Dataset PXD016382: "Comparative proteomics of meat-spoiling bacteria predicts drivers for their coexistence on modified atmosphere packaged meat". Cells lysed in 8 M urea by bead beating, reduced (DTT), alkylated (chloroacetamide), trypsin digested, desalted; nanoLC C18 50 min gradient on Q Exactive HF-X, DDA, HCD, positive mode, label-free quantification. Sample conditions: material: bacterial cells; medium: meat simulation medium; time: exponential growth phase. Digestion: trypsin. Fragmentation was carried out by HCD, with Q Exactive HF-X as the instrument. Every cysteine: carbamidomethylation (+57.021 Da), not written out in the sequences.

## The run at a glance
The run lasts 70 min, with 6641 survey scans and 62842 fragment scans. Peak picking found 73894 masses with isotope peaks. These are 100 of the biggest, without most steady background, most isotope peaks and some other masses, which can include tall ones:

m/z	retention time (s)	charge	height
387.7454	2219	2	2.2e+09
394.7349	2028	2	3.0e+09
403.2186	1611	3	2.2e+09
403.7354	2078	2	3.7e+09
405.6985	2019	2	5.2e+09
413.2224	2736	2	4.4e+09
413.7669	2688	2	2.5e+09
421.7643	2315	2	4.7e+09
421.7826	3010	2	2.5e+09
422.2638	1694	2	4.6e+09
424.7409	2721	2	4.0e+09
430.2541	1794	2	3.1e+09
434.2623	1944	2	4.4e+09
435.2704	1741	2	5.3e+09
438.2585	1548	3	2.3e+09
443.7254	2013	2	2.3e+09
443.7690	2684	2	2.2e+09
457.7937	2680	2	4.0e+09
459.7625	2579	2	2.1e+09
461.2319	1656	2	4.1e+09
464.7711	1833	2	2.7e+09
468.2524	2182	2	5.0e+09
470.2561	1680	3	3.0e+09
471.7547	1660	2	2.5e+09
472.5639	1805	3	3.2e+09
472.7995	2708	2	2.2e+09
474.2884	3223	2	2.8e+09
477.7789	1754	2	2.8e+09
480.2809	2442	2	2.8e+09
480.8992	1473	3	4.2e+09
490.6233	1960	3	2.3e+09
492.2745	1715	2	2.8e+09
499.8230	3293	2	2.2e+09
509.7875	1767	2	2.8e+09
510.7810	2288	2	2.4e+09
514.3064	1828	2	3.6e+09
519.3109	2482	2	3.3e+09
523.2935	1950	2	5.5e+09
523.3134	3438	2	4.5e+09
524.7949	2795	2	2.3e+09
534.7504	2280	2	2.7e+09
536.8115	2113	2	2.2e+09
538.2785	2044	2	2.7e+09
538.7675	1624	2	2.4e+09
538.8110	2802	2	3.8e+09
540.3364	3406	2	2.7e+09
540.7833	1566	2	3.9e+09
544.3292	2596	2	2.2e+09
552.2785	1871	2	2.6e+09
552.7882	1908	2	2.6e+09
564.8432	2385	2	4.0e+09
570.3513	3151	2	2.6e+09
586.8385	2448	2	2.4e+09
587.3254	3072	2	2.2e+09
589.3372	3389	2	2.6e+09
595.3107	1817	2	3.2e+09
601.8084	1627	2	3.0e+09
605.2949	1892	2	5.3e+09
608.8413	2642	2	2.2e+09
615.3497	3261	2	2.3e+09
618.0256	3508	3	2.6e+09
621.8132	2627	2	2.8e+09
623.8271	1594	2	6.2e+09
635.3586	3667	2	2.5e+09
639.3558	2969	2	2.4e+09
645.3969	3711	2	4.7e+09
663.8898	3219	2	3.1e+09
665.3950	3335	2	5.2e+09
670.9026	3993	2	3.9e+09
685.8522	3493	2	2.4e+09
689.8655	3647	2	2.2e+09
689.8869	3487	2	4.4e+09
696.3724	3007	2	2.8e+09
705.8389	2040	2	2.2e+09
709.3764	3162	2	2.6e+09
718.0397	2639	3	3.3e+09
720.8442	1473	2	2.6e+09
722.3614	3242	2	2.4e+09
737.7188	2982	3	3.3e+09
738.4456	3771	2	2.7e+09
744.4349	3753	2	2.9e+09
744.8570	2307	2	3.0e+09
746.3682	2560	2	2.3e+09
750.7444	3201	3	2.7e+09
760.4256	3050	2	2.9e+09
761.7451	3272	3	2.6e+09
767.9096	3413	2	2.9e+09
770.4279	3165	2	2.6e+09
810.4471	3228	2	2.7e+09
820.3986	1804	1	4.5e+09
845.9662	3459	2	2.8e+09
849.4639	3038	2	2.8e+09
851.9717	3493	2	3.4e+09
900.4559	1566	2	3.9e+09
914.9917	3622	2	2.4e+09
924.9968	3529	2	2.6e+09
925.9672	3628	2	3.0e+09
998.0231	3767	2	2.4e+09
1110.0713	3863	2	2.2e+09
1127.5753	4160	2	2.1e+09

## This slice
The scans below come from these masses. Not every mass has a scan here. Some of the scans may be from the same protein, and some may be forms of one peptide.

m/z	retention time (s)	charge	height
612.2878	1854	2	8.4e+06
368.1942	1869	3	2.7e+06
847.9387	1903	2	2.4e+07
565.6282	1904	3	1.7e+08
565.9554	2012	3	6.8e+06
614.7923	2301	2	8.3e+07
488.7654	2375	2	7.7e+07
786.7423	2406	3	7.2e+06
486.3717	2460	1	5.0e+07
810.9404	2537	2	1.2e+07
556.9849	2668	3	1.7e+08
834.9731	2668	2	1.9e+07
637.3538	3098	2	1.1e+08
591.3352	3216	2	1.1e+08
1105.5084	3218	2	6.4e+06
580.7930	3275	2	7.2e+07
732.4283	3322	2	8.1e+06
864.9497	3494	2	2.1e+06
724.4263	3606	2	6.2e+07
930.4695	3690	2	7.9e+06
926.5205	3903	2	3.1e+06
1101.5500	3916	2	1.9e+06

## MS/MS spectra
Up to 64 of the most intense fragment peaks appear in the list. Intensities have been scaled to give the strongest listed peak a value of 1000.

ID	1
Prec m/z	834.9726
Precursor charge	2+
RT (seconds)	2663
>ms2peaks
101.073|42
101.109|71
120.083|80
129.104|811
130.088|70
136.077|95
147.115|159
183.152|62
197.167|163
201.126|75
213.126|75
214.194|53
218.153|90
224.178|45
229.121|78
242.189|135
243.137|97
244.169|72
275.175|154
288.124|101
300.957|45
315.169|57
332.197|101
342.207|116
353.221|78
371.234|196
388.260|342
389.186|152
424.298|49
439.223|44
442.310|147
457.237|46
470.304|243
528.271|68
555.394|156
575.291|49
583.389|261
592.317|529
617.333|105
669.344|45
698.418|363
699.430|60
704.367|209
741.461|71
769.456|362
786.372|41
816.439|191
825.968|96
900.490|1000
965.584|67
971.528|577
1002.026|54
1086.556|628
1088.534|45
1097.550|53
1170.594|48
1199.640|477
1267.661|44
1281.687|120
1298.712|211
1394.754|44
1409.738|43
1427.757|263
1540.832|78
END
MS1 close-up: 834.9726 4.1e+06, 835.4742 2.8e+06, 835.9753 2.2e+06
Peaks accounted for: 147.115 y1 +K; 218.153 y2 +A; 275.175 y3 +G; 388.260 y4 +L; 617.333 y7 +GGD; 704.367 y8 +S; 900.490 y10 +PV; 971.528 y11 +A; 1086.556 y12 +D; 1199.640 y13 +L; 1298.712 y14 +V; 1427.757 y15 +E; 1540.832 y16 +I; 242.189 b2 +KI; 371.234 b3 +E; 470.304 b4 +V; 583.389 b5 +L; 698.418 b6 +D; 769.456 b7 +A; 965.584 b9 +PV; 1281.687 b13; 129.104 y1-18; 130.088 y1-17; 201.126 y2-17; 1409.738 y15-18; 224.178 b2-18; 353.221 b3-18; 101.109 a1; 214.194 a2; 442.310 a4; 555.394 a5; 741.461 a7; 825.968 precursor-18^2+; 229.121 internal EV; 243.137 internal IE; 342.207 internal IEV; 457.237 internal EVLD
Peptide call: KIEVLDAPVSGGDLGAK, probability 0.99

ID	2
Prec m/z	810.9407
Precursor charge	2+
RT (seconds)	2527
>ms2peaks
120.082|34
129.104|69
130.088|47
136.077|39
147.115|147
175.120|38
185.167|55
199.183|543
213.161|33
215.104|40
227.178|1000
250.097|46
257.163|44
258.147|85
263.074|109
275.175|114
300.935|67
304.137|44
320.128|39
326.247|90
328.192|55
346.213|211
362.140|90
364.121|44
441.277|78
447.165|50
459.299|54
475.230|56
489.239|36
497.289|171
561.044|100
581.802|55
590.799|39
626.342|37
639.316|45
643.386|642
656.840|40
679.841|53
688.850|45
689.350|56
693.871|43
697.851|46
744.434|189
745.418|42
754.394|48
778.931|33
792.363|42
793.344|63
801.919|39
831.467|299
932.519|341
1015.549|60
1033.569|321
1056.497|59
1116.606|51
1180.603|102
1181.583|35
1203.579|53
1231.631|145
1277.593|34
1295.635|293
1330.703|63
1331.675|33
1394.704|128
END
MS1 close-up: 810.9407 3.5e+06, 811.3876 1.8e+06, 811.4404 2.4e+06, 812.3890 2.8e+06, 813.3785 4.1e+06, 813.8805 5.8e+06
Peaks accounted for: 147.115 y1 +K; 275.175 y2 +Q; 346.213 y3 +A; 459.299 y4 +L; 643.386 y6 +PS; 744.434 y7 +T; 831.467 y8 +S; 932.519 y9 +T; 1033.569 y10 +T; 1180.603 y11 +M[Oxidation]; 590.799 y11^2+; 1295.635 y12 +D; 1394.704 y13 +V; 697.851 y13^2+; 754.394 y14^2+ +L; 227.178 b2 +IL; 326.247 b3 +V; 441.277 b4 +D; 129.104 y1-18; 130.088 y1-17; 257.163 y2-18; 258.147 y2-17; 1015.549 y10-18; 1116.606 y11-64; 581.802 y11-18^2+; 1231.631 y12-64; 639.316 y12-18^2+; 1330.703 y13-64; 688.850 y13-18^2+; 199.183 a2; 185.167 internal LV-28; 213.161 internal LV; 215.104 internal VD; 263.074 internal DM[Oxidation]; 328.192 internal LVD; 362.140 internal VDM[Oxidation]; 364.121 internal DM[Oxidation]T; 475.230 internal LVDM[Oxidation]; 689.350 y13-18^2+ isotope
Peptide call: ILVDM[Oxidation]TTSTPSLAQK, probability 0.99

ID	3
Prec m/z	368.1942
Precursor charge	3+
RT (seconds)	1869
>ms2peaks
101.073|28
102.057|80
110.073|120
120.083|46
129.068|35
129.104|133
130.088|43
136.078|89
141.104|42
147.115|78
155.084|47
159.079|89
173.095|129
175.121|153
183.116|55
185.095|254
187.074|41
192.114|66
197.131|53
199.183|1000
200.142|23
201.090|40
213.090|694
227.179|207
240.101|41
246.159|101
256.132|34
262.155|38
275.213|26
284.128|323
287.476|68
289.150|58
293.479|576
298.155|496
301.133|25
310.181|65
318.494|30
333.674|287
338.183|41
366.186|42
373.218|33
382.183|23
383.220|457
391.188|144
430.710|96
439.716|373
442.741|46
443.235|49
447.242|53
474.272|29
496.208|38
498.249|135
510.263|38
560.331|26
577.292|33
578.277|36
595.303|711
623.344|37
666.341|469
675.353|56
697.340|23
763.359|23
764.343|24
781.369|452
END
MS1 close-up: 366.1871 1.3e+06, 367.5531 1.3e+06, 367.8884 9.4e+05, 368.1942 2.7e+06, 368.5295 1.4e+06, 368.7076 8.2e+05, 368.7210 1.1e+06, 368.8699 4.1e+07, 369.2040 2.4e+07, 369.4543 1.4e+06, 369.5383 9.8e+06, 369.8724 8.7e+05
Peaks accounted for: 147.115 y1 +K; 310.181 y2 +Y; 447.242 y3 +H; 560.331 y4 +I; 675.353 y5 +D; 338.183 y5^2+; 201.090 b2 +AE; 129.104 y1-18; 130.088 y1-17; 442.741 y7-18^2+; 443.235 y7-17^2+; 173.095 a2; 101.073 imm. Q; 102.057 imm. E; 110.073 imm. H; 136.078 imm. Y
Peptide call: AEQVDIHYK, probability 0.90

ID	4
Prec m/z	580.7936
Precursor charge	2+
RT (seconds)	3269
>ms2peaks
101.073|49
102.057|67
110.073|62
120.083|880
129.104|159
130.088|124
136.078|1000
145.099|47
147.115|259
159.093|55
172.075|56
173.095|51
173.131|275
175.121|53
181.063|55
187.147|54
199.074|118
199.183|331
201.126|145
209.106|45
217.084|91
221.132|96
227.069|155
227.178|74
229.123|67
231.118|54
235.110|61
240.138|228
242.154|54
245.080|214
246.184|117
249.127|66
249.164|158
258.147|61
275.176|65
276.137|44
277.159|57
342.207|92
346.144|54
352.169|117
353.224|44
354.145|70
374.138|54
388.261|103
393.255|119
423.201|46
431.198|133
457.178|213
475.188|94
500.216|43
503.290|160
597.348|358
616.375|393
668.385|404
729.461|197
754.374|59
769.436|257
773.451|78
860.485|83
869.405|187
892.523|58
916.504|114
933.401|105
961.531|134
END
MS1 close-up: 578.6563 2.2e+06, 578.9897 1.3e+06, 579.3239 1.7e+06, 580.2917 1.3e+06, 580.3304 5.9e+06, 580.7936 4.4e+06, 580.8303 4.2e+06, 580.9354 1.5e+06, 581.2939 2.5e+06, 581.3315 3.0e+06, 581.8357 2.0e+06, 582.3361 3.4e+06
Peaks accounted for: 147.115 y1 +K; 246.184 y2 +V; 393.255 y3 +F; 597.348 y5 +GF; 668.385 y6 +A; 769.436 y7 +T; 916.504 y8 +F; 245.080 b2 +ED; 129.104 y1-18; 130.088 y1-17; 227.069 b2-18; 374.138 b3-18; 475.188 b4-18; 102.057 a1; 217.084 a2; 276.137 internal AGF; 352.169 internal GFF; 120.083 imm. F
Peptide call: EDFTAGFFVK, probability 0.99

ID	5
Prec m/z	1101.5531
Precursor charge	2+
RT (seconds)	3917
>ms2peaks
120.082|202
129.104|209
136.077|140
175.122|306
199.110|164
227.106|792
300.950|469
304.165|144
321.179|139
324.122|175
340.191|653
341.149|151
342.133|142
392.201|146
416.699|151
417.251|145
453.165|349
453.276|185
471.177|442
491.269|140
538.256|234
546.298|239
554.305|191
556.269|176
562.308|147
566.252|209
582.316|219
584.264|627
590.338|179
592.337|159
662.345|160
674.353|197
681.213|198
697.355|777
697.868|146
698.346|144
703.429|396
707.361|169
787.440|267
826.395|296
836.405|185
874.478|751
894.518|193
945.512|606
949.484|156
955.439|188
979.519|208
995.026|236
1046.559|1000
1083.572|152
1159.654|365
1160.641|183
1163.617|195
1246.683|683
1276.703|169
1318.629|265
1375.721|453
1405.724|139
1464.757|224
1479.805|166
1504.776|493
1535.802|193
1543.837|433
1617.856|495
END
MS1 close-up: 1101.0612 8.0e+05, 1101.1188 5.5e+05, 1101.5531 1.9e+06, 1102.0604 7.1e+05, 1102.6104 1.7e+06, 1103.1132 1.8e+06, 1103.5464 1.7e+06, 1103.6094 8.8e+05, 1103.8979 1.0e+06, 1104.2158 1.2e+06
Peaks accounted for: 175.122 y1 +R; 304.165 y2 +E; 417.251 y3 +I; 546.298 y4 +E; 674.353 y5 +Q; 787.440 y6 +L; 874.478 y7 +S; 945.512 y8 +A; 1046.559 y9 +T; 1159.654 y10 +L; 1246.683 y11 +S; 1375.721 y12 +E; 1504.776 y13 +E; 1617.856 y14 +L; 342.133 b3 +EDP; 471.177 b4 +E; 584.264 b5 +I; 697.355 b6 +L; 826.395 b7 +E; 955.439 b8 +E; 324.122 b3-18; 453.165 b4-18; 566.252 b5-18; 556.269 a5; 199.110 internal PE-28; 227.106 internal PE; 340.191 internal PEI; 453.276 internal PEIL
Peptide call: EDPEILEESLTASLQEIER isolated at M+1, probability 0.90

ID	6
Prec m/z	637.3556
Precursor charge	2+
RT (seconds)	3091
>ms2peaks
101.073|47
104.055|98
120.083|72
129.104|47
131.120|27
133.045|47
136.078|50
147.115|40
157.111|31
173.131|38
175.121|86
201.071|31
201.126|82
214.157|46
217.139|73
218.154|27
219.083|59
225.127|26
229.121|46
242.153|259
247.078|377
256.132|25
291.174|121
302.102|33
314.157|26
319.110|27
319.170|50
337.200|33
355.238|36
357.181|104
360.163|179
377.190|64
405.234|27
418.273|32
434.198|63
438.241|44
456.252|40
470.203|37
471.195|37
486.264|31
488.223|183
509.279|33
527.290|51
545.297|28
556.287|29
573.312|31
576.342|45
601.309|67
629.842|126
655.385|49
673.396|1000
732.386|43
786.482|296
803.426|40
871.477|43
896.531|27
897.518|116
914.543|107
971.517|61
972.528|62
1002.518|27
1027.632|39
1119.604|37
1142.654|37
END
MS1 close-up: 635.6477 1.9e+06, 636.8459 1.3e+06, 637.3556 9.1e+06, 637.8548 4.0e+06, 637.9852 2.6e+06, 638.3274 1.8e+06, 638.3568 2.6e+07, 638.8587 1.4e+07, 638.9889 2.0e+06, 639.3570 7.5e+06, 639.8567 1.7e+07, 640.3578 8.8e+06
Peaks accounted for: 147.115 y1 +K; 218.154 y2 +A; 418.273 y4 +SL; 576.342 y6 +GT; 673.396 y7 +P; 337.200 y7^2+; 786.482 y8 +L; 914.543 y9 +Q; 1027.632 y10 +I; 1142.654 y11 +D; 247.078 b2 +MD; 360.163 b3 +I; 488.223 b4 +Q; 601.309 b5 +L; 129.104 y1-18; 201.126 y2-17; 655.385 y7-18; 896.531 y9-18; 897.518 y9-17; 471.195 b4-17; 219.083 a2; 573.312 a5; 214.157 internal IQ-28; 229.121 internal DI; 242.153 internal IQ; 256.132 internal PGT; 355.238 internal IQL; 357.181 internal DIQ; 456.252 internal PGTSL; 527.290 internal PGTSLA; 101.073 imm. Q; 104.055 imm. M
Peptide call: MDIQLPGTSLAK, probability 0.99

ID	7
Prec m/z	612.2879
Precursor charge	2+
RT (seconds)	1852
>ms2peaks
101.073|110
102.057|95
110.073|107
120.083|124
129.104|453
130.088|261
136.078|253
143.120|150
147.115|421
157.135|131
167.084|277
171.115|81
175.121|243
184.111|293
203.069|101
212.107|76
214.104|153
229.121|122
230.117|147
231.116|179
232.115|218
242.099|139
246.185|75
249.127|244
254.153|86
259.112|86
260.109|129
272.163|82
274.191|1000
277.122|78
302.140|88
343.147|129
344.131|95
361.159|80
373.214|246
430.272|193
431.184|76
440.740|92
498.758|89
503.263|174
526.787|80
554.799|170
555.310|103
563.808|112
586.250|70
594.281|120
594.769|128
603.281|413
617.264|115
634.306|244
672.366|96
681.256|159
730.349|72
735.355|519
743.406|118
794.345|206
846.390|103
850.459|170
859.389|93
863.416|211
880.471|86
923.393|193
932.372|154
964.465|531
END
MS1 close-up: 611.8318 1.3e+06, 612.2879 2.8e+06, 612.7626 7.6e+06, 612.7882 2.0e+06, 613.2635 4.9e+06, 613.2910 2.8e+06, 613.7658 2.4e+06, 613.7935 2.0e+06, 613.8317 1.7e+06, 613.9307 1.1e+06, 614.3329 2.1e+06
Peaks accounted for: 175.121 y1 +R; 274.191 y2 +V; 503.263 y4 +ND; 634.306 y5 +M; 735.355 y6 +T; 863.416 y7 +Q; 964.465 y8 +T; 260.109 b2 +QM; 361.159 b3 +T; 846.390 y7-17; 242.099 b2-18; 343.147 b3-18; 344.131 b3-17; 932.372 b8-18; 101.073 a1; 232.115 a2; 603.281 precursor-18^2+; 212.107 internal TQ-18; 230.117 internal TQ
Peptide call: QMTQTMNDVR, probability 0.99

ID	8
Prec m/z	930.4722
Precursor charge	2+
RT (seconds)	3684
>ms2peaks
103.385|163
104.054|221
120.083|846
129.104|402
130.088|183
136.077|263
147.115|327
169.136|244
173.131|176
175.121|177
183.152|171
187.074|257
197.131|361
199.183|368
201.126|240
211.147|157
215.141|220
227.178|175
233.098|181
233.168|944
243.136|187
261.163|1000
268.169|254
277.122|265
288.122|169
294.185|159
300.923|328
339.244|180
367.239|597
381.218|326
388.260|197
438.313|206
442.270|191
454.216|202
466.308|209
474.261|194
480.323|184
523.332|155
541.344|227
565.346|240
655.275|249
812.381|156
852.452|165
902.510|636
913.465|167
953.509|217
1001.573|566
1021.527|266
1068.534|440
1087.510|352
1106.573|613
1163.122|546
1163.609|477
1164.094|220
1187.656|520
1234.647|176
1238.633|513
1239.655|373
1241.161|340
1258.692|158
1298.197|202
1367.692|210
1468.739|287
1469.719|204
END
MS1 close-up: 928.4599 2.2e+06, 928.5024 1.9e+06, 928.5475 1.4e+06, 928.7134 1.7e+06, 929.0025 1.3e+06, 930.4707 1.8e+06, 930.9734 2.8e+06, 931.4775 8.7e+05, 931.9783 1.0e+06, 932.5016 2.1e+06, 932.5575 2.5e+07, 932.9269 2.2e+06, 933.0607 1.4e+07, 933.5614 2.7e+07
Peaks accounted for: 147.115 y1 +K; 381.218 y3 +FS; 565.346 y5 +AL; 852.452 y8 +TAD; 953.509 y9 +T; 1068.534 y10 +D; 1238.633 y12 +GL; 1367.692 y13 +E; 1468.739 y14 +T; 261.163 b2 +FL; 129.104 y1-18; 130.088 y1-17; 1163.609 y11-18; 233.168 a2; 288.122 internal TEG; 104.054 imm. M; 120.083 imm. F
Peptide call: FLMTEGLDTTADALFSK, probability 0.98

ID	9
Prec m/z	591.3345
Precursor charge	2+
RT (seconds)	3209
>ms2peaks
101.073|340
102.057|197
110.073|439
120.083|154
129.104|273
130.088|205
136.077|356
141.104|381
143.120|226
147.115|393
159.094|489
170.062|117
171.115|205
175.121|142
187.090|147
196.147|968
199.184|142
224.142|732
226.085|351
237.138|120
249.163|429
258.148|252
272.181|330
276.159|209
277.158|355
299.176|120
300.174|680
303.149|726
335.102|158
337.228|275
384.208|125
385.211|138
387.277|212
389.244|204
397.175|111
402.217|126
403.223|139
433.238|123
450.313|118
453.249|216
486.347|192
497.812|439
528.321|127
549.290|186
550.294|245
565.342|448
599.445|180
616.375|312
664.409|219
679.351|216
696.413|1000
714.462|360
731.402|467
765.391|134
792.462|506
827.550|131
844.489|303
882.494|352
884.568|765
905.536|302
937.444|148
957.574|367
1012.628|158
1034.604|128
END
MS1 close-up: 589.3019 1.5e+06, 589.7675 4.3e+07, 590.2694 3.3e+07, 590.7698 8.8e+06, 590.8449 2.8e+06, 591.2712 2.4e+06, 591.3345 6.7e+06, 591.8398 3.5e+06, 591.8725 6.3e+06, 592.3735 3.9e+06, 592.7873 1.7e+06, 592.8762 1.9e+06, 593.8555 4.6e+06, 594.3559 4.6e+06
Peaks accounted for: 147.115 y1 +K; 528.321 y5; 696.413 y7 +PA; 882.494 y8 +W; 300.174 b2 +LW; 129.104 y1-18; 130.088 y1-17; 433.238 y8-17^2+; 272.181 a2; 101.073 imm. Q; 159.094 imm. W
Peptide call: LWWPAGVQPK, probability 0.90

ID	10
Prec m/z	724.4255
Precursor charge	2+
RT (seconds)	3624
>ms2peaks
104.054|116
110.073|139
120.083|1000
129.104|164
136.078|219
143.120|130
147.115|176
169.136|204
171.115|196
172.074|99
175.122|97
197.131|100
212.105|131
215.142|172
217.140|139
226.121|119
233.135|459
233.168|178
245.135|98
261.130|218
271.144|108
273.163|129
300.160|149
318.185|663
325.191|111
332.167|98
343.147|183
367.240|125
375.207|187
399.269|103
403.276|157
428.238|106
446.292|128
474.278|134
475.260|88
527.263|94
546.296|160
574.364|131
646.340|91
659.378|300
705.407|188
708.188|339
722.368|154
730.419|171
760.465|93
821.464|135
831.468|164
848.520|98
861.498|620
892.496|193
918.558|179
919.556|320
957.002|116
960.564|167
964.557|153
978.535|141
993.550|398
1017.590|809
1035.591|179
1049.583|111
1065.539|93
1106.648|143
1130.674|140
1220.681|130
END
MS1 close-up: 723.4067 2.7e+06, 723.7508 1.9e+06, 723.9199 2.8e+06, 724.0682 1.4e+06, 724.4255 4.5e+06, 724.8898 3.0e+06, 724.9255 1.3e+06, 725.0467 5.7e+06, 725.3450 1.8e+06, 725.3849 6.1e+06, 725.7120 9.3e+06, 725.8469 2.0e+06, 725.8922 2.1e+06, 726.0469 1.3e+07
Peaks accounted for: 147.115 y1 +K; 574.364 y6; 705.407 y7 +M; 861.498 y9 +GV; 960.564 y10 +V; 1017.590 y11 +G; 1130.674 y12 +I; 171.115 b2 +IG; 318.185 b3 +F; 129.104 y1-18; 659.378 y14-17^2+; 143.120 a2; 375.207 internal GFIG; 104.054 imm. M; 120.083 imm. F
Peptide call: IGFIGVGVMGASIVK, probability 0.90
Likely interfering peptide: M[Oxidation]LADIAVHDAAAFTALAEQAK (3+), giving 261.130 b2; 332.167 b3; 475.260 y4; 546.296 y5; 730.419 y7; 831.468 y8; 978.535 y9; 1049.583 y10

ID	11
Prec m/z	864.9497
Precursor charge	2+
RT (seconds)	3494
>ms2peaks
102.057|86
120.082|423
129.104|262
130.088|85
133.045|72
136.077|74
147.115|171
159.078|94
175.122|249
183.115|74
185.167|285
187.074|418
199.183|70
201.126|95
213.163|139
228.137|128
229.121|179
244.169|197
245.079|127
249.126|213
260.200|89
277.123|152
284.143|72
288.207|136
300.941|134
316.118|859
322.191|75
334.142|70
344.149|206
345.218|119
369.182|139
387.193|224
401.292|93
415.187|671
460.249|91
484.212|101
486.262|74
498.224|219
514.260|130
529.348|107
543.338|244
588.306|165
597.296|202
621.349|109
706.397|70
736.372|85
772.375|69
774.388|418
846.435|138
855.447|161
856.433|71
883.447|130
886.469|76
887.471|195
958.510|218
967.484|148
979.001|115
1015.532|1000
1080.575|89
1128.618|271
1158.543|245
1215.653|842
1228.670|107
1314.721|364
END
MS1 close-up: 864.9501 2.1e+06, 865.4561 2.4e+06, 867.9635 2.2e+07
Peaks accounted for: 147.115 y1 +K; 244.169 y2 +P; 345.218 y3 +T; 460.249 y4 +D; 588.306 y5 +Q; 774.388 y6 +W; 887.471 y7 +I; 958.510 y8 +A; 1015.532 y9 +G; 1128.618 y10 +L; 1215.653 y11 +S; 1314.721 y12 +V; 187.074 b2 +AD; 316.118 b3 +E; 415.187 b4 +V; 514.260 b5 +V; 129.104 y1-18; 130.088 y1-17; 159.078 a2; 387.193 a4; 486.262 a5; 856.433 precursor-17^2+; 183.115 internal SL-18; 201.126 internal SL; 229.121 internal EV; 245.079 internal DE; 344.149 internal DEV; 102.057 imm. E
Peptide call: ADEVVSLGAIWQDTPK, probability 0.90
Likely interfering peptide: FGVTGLSMGGITTCGALTCYPWIK (3+), giving 260.200 y2; 543.338 y4; 706.397 y5; 967.484 y7; 1080.575 y8

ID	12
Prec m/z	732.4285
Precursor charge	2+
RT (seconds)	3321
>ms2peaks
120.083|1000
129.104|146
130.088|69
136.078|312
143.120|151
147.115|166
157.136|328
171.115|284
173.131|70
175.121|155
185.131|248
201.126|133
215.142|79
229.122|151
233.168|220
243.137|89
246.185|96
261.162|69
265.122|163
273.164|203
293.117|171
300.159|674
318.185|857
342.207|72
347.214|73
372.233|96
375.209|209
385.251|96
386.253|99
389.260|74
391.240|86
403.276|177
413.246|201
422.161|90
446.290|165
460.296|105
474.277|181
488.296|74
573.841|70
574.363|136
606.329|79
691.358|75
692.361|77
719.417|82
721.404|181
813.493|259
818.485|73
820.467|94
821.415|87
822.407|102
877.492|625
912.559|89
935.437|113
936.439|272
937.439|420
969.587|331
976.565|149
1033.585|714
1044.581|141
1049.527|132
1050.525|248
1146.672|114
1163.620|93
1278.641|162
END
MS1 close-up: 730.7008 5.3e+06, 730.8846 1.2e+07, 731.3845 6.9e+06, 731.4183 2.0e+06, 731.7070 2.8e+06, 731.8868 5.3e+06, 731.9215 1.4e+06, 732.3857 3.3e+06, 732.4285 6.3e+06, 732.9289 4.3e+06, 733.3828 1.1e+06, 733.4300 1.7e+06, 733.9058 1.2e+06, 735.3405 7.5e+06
Relative to scan 10, this peptide measures about 16.01 Da heavier. The peaks in common include that scan's b2, b3, y1 and y6. Shifted by that mass: that scan's y7 to 721.404, y9 to 877.492, y10 to 976.565, y11 to 1033.585, y12 to 1146.672.
Peaks accounted for: 147.115 y1 +K; 246.185 y2 +V; 574.363 y6; 721.404 y7 +M[Oxidation]; 820.467 y8 +V; 877.492 y9 +G; 976.565 y10 +V; 1033.585 y11 +G; 1146.672 y12 +I; 573.841 y12^2+; 171.115 b2 +IG; 318.185 b3 +F; 488.296 b5 +IG; 129.104 y1-18; 130.088 y1-17; 813.493 y9-64; 912.559 y10-64; 969.587 y11-64; 143.120 a2; 460.296 a5; 375.209 internal GFIG; 120.083 imm. F
Peptide call: IGFIGVGVM[Oxidation]GASIVK, probability 0.99
Likely interfering peptide: YEELGELLSDPEVISDTKR (3+), giving 175.121 y1; 293.117 b2; 422.161 b3; 606.329 y5; 719.417 y6; 818.485 y7; 1044.581 y9

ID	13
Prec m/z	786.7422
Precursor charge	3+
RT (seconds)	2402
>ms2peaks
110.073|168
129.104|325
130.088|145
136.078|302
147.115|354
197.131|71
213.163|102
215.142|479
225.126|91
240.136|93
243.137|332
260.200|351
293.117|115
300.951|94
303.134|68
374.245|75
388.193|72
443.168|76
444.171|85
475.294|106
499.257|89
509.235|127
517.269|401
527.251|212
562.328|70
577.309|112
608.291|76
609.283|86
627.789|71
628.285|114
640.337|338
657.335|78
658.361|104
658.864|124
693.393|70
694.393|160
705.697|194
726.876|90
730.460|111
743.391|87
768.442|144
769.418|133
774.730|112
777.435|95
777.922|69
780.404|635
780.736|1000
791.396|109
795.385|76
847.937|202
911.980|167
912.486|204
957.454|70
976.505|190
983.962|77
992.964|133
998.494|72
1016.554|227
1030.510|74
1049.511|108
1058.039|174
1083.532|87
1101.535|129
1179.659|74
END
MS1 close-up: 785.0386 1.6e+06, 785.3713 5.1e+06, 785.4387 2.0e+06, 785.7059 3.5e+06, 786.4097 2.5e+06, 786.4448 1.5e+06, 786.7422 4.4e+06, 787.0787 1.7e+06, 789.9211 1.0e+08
Peaks accounted for: 147.115 y1 +K; 260.200 y2 +I; 730.460 y7; 1016.554 y10 +GND; 577.309 y11^2+ +H; 726.876 y14^2+ +NQG; 791.396 y15^2+ +E; 847.937 y16^2+ +L; 911.980 y17^2+ +K; 976.505 y18^2+ +E; 1058.039 y19^2+ +Y; 705.697 y19^3+; 743.391 y20^3+ +L; 243.137 b2 +EL; 957.454 b17^2+; 992.964 b18^2+ +A; 1049.511 b19^2+ +L; 129.104 y1-18; 130.088 y1-17; 225.126 b2-18; 388.193 b3-18; 983.962 b18-18^2+; 215.142 a2; 780.404 precursor-18^3+; 780.736 precursor-17^3+; 293.117 internal YE; 110.073 imm. H; 136.078 imm. Y; 912.486 y17^2+ isotope
Peptide call: ELYEKLENQGHGNDGTQALIK isolated at M+1, probability 0.99

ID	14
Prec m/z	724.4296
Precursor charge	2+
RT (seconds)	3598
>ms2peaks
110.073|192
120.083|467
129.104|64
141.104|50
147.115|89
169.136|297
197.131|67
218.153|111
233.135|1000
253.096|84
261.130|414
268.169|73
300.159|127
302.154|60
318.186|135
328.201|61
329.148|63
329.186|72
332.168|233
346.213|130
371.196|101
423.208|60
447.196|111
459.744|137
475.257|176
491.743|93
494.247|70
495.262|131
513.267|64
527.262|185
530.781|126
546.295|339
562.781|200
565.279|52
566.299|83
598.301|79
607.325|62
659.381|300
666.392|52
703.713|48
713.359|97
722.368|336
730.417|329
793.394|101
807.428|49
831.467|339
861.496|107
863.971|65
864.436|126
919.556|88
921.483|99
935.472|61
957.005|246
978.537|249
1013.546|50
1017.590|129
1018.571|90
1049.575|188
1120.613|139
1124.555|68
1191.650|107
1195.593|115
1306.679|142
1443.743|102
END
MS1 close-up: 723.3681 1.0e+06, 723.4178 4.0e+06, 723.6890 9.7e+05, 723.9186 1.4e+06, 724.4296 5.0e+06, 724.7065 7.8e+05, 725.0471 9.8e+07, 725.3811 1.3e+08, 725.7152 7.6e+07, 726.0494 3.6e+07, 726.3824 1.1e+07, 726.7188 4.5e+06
The same precursor as scan 10 and at about the same time. The peaks in common include that scan's b3, y1, y9 and y11.
Peaks accounted for: 147.115 y1 +K; 861.496 y9; 1017.590 y11 +GV; 318.186 b3 +IGF; 120.083 imm. F
Peptide call: IGFIGVGVMGASIVK, probability 0.90

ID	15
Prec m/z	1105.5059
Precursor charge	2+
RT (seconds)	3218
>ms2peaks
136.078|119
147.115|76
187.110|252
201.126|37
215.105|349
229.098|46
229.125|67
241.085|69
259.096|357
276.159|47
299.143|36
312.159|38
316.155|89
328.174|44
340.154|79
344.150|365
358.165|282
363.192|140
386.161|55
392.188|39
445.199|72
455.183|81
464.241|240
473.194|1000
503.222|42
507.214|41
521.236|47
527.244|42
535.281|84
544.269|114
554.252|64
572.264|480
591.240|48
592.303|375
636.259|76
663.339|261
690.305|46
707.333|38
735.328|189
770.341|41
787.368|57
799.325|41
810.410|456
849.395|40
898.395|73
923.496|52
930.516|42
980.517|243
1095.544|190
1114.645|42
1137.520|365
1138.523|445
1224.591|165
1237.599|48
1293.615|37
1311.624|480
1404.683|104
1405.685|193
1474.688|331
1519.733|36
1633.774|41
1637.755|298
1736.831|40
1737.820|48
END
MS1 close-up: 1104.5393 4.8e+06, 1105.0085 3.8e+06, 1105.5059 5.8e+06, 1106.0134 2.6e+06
Peaks accounted for: 147.115 y1 +K; 276.159 y2 +E; 363.192 y3 +S; 464.241 y4 +T; 535.281 y5 +A; 592.303 y6 +G; 663.339 y7 +A; 810.410 y8 +F; 923.496 y9 +I; 980.517 y10 +G; 1095.544 y11 +D; 1224.591 y12 +E; 1311.624 y13 +S; 1474.688 y14 +Y; 1637.755 y15 +Y; 1736.831 y16 +V; 215.105 b2 +DV; 344.150 b3 +E; 473.194 b4 +E; 572.264 b5 +V; 735.328 b6 +Y; 898.395 b7 +Y; 1293.615 y13-18; 455.183 b4-18; 554.252 b5-18; 187.110 a2; 316.155 a3; 445.199 a4; 544.269 a5; 707.333 a6; 241.085 internal EE-18; 259.096 internal EE; 340.154 internal VEE-18; 358.165 internal VEE; 392.188 internal EVY; 136.078 imm. Y; 1737.820 y16 isotope
Peptide call: DVEEVYYSEDGIFAGATSEK isolated at M+1, probability 0.99

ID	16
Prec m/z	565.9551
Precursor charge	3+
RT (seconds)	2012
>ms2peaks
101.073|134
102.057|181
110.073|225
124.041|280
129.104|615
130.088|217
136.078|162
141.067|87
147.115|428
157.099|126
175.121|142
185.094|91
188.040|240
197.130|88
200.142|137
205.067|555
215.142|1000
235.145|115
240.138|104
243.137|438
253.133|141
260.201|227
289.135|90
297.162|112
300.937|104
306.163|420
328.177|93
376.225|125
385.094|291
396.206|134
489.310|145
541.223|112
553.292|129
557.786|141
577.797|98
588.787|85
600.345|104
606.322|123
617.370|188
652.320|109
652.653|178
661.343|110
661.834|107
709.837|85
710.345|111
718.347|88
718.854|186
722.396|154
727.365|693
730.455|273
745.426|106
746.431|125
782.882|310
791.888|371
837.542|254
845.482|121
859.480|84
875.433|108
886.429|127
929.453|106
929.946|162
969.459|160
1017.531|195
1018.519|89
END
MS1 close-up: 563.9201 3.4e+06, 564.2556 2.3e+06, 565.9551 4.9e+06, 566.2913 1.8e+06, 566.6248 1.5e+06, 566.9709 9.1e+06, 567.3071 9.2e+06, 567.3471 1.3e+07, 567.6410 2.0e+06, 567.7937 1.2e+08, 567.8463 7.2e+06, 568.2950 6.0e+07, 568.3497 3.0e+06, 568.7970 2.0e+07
Peaks accounted for: 147.115 y1 +K; 260.201 y2 +I; 730.455 y7; 845.482 y8 +D; 1017.531 y10 +GN[Deamidated]; 577.797 y11^2+ +H; 727.365 y14^2+ +NQG; 791.888 y15^2+ +E; 243.137 b2 +LE; 129.104 y1-18; 130.088 y1-17; 661.343 y13-18^2+; 661.834 y13-17^2+; 718.854 y14-17^2+; 782.882 y15-18^2+; 215.142 a2; 101.073 imm. Q; 102.057 imm. E; 110.073 imm. H
Peptide call: LENQGHGN[Deamidated]DGTQALIK, probability 0.95

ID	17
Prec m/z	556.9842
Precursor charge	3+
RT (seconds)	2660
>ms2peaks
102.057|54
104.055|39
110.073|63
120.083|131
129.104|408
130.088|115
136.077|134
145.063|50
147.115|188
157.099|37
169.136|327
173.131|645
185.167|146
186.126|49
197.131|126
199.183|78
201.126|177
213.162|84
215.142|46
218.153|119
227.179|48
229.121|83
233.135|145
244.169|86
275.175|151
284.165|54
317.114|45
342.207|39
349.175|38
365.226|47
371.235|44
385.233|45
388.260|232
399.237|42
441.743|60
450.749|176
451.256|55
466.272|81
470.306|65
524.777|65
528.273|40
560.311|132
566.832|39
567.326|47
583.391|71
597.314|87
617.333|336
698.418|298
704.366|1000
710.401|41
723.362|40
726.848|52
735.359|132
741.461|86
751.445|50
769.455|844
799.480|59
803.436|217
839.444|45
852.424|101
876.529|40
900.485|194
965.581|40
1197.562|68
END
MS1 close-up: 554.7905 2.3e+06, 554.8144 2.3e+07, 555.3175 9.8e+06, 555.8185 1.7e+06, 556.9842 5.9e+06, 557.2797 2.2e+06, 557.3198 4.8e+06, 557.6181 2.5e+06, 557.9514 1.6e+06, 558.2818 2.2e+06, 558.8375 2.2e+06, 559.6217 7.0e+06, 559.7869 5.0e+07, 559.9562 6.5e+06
The same neutral mass as scan 1, at another charge and at about the same time. Recurring here: scan 1's b9, y1, y2, y3, y4, y7, y8 and y10.
Peaks accounted for: 147.115 y1 +K; 218.153 y2 +A; 275.175 y3 +G; 388.260 y4 +L; 560.311 y6 +GD; 617.333 y7 +G; 704.366 y8 +S; 803.436 y9 +V; 900.485 y10 +P; 450.749 y10^2+; 371.235 b3 +KIE; 470.306 b4 +V; 583.391 b5 +L; 698.418 b6 +D; 769.455 b7 +A; 385.233 b7^2+; 965.581 b9 +PV; 129.104 y1-18; 130.088 y1-17; 201.126 y2-17; 441.743 y10-18^2+; 751.445 b7-18; 741.461 a7; 145.063 internal SG; 169.136 internal PV-28; 185.167 internal VL-28; 197.131 internal PV; 213.162 internal VL; 229.121 internal EV; 284.165 internal PVS; 317.114 internal SGGD; 342.207 internal IEV; 102.057 imm. E
Peptide call: KIEVLDAPVSGGDLGAK, probability 0.99

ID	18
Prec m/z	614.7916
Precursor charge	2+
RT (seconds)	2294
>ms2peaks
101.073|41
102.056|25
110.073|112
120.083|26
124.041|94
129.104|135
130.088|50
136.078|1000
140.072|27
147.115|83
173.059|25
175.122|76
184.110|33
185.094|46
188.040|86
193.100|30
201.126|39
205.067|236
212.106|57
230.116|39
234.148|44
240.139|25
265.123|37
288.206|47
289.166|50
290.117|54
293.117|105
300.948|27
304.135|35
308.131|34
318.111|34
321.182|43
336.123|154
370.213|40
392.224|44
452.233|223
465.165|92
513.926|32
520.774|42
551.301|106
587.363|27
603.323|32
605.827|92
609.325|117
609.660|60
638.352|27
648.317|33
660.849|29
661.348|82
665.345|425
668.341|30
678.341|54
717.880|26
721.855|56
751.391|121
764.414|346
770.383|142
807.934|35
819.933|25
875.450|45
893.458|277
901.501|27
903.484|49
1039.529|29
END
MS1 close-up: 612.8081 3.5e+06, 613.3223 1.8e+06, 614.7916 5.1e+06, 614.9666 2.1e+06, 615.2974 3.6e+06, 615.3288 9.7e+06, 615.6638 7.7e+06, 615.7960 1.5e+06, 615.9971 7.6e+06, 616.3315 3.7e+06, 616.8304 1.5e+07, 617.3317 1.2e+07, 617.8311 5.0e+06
Peaks accounted for: 175.122 y1 +R; 289.166 y2 +N; 452.233 y3 +Y; 551.301 y4 +V; 665.345 y5 +N; 764.414 y6 +V; 893.458 y7 +E; 173.059 b2 +DG; 336.123 b3 +Y; 465.165 b4 +E; 648.317 y5-17; 875.450 y7-18; 318.111 b3-18; 308.131 a3; 265.123 internal YE-28; 293.117 internal YE; 102.056 imm. E; 136.078 imm. Y
Peptide call: DGYEVNVYNR, probability 0.99

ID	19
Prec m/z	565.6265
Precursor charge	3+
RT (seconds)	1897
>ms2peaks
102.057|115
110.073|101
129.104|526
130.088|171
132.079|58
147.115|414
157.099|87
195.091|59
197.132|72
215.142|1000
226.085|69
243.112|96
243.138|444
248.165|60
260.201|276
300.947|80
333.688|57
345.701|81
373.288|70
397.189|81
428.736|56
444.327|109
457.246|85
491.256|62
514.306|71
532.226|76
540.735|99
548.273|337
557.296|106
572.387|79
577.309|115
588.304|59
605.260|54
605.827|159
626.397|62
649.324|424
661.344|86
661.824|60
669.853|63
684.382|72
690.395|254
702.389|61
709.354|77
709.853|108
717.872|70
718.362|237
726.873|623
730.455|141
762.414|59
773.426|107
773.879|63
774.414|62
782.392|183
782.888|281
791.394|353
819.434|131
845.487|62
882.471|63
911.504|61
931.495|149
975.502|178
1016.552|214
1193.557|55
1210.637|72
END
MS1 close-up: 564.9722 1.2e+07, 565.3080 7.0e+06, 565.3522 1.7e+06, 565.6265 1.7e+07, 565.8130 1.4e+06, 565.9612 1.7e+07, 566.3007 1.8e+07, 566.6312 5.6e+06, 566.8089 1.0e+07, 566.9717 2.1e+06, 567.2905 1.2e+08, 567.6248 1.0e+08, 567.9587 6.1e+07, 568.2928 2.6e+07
Against scan 16, this peptide measures about 0.99 Da lighter. The peaks in common include that scan's b2, y1, y2, y7 and y8. Shifted by that mass, divided by the ion's charge: scan 16's y10 to 1016.552, y11^2+ to 577.309, y14^2+ to 726.873, y15^2+ to 791.394.
Peaks accounted for: 147.115 y1 +K; 260.201 y2 +I; 373.288 y3 +L; 444.327 y4 +A; 572.387 y5 +Q; 730.455 y7 +GT; 845.487 y8 +D; 1016.552 y10 +GN; 577.309 y11^2+ +H; 1210.637 y12 +G; 605.827 y12^2+; 669.853 y13^2+ +Q; 726.873 y14^2+ +N; 791.394 y15^2+ +E; 243.138 b2 +LE; 129.104 y1-18; 130.088 y1-17; 661.344 y13-17^2+; 717.872 y14-18^2+; 718.362 y14-17^2+; 782.392 y15-18^2+; 782.888 y15-17^2+; 215.142 a2; 195.091 internal GH; 243.112 internal NQ; 102.057 imm. E; 110.073 imm. H
Peptide call: LENQGHGNDGTQALIK, probability 0.99
Likely interfering peptide: KGTAGVTSATGLTGGDATK (3+), giving 248.165 y2; 491.256 y5; 514.306 b6; 548.273 y6; 649.324 y7; 702.389 b8; 762.414 y8; 773.426 b9; 819.434 y9; 931.495 b11

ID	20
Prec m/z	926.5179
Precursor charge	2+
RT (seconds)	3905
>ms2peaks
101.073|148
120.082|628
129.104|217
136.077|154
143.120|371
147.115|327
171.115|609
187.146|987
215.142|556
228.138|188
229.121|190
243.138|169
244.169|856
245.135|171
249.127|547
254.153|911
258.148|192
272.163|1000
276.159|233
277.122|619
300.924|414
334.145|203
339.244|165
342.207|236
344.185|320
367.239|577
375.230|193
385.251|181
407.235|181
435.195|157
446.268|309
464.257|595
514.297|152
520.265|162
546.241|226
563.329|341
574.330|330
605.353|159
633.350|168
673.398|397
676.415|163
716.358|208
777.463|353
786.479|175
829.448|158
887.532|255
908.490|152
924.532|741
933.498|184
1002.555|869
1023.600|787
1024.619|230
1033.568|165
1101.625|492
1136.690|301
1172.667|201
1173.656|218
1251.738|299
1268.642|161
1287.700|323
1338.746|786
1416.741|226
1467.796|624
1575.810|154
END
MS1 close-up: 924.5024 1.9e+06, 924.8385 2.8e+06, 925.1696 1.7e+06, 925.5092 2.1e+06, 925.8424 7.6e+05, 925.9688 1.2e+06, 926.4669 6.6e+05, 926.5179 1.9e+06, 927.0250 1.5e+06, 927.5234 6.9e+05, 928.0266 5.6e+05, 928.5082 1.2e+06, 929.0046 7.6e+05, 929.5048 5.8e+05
Peaks accounted for: 147.115 y1 +K; 244.169 y2 +P; 407.235 y3 +Y; 464.257 y4 +G; 563.329 y5 +V; 676.415 y6 +I; 777.463 y7 +T; 924.532 y8 +F; 1023.600 y9 +V; 1136.690 y10 +I; 1338.746 y12 +SD; 1467.796 y13 +E; 171.115 b2 +AV; 272.163 b3 +T; 385.251 b4 +I; 514.297 b5 +E; 716.358 b7 +SD; 829.448 b8 +I; 129.104 y1-18; 254.153 b3-18; 367.239 b4-18; 143.120 a2; 187.146 internal TI-28; 215.142 internal TI; 229.121 internal DI; 243.138 internal IE; 249.127 internal FT; 344.185 internal TIE; 120.082 imm. F; 136.077 imm. Y
Peptide call: AVTIESDIVFTIVGYPK, probability 0.99

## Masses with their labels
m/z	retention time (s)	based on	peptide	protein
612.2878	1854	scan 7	QMTQTMNDVR	Signal transduction histidine-protein kinase ArlS (A0AAW9JXS8)
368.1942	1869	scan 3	AEQVDIHYK	Signal transduction histidine-protein kinase ArlS (A0AAW9JXS8)
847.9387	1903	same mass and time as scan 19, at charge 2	LENQGHGNDGTQALIK	NAD(P)-dependent oxidoreductase (A0AAW9K541)
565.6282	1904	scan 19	LENQGHGNDGTQALIK	NAD(P)-dependent oxidoreductase (A0AAW9K541)
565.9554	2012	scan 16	LENQGHGN[Deamidated]DGTQALIK	NAD(P)-dependent oxidoreductase (A0AAW9K541)
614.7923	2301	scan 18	DGYEVNVYNR	NAD(P)-dependent oxidoreductase (A0AAW9K541)
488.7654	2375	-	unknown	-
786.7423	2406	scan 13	ELYEKLENQGHGNDGTQALIK isolated at M+1	NAD(P)-dependent oxidoreductase (A0AAW9K541)
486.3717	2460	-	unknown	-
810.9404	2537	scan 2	ILVDM[Oxidation]TTSTPSLAQK	NAD(P)-dependent oxidoreductase (A0AAW9K541)
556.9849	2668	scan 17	KIEVLDAPVSGGDLGAK	NAD(P)-dependent oxidoreductase (A0AAW9K541)
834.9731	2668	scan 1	KIEVLDAPVSGGDLGAK	NAD(P)-dependent oxidoreductase (A0AAW9K541)
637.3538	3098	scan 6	MDIQLPGTSLAK	NAD(P)-dependent oxidoreductase (A0AAW9K541)
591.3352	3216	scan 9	LWWPAGVQPK	NAD(P)-dependent oxidoreductase (A0AAW9K541)
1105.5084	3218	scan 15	DVEEVYYSEDGIFAGATSEK isolated at M+1	NAD(P)-dependent oxidoreductase (A0AAW9K541)
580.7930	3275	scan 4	EDFTAGFFVK	NAD(P)-dependent oxidoreductase (A0AAW9K541)
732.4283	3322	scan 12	IGFIGVGVM[Oxidation]GASIVK	NAD(P)-dependent oxidoreductase (A0AAW9K541)
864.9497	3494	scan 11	ADEVVSLGAIWQDTPK	NAD(P)-dependent oxidoreductase (A0AAW9K541)
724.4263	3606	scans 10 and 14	IGFIGVGVMGASIVK	NAD(P)-dependent oxidoreductase (A0AAW9K541)
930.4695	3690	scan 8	FLMTEGLDTTADALFSK	Signal transduction histidine-protein kinase ArlS (A0AAW9JXS8)
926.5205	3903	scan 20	AVTIESDIVFTIVGYPK	NAD(P)-dependent oxidoreductase (A0AAW9K541)
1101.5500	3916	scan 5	EDPEILEESLTASLQEIER isolated at M+1	Signal transduction histidine-protein kinase ArlS (A0AAW9JXS8)

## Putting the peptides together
- Scans 1, 2, 4, 6, 9, 10, 11, 12, 13, 14, 15, 16, 17, 18, 19 and 20: 12 peptides of NAD(P)-dependent oxidoreductase (RAK27_07420, A0AAW9K541). These scans cover residues 6-20, 25-34, 39-106, 115-131, 228-237 and 253-295 of its 297 residues.
- Scans 3, 5, 7 and 8: 4 peptides of Signal transduction histidine-protein kinase ArlS (RAK27_06565, A0AAW9JXS8). These scans cover residues 101-117, 230-239, 309-327 and 341-349 of its 504 residues.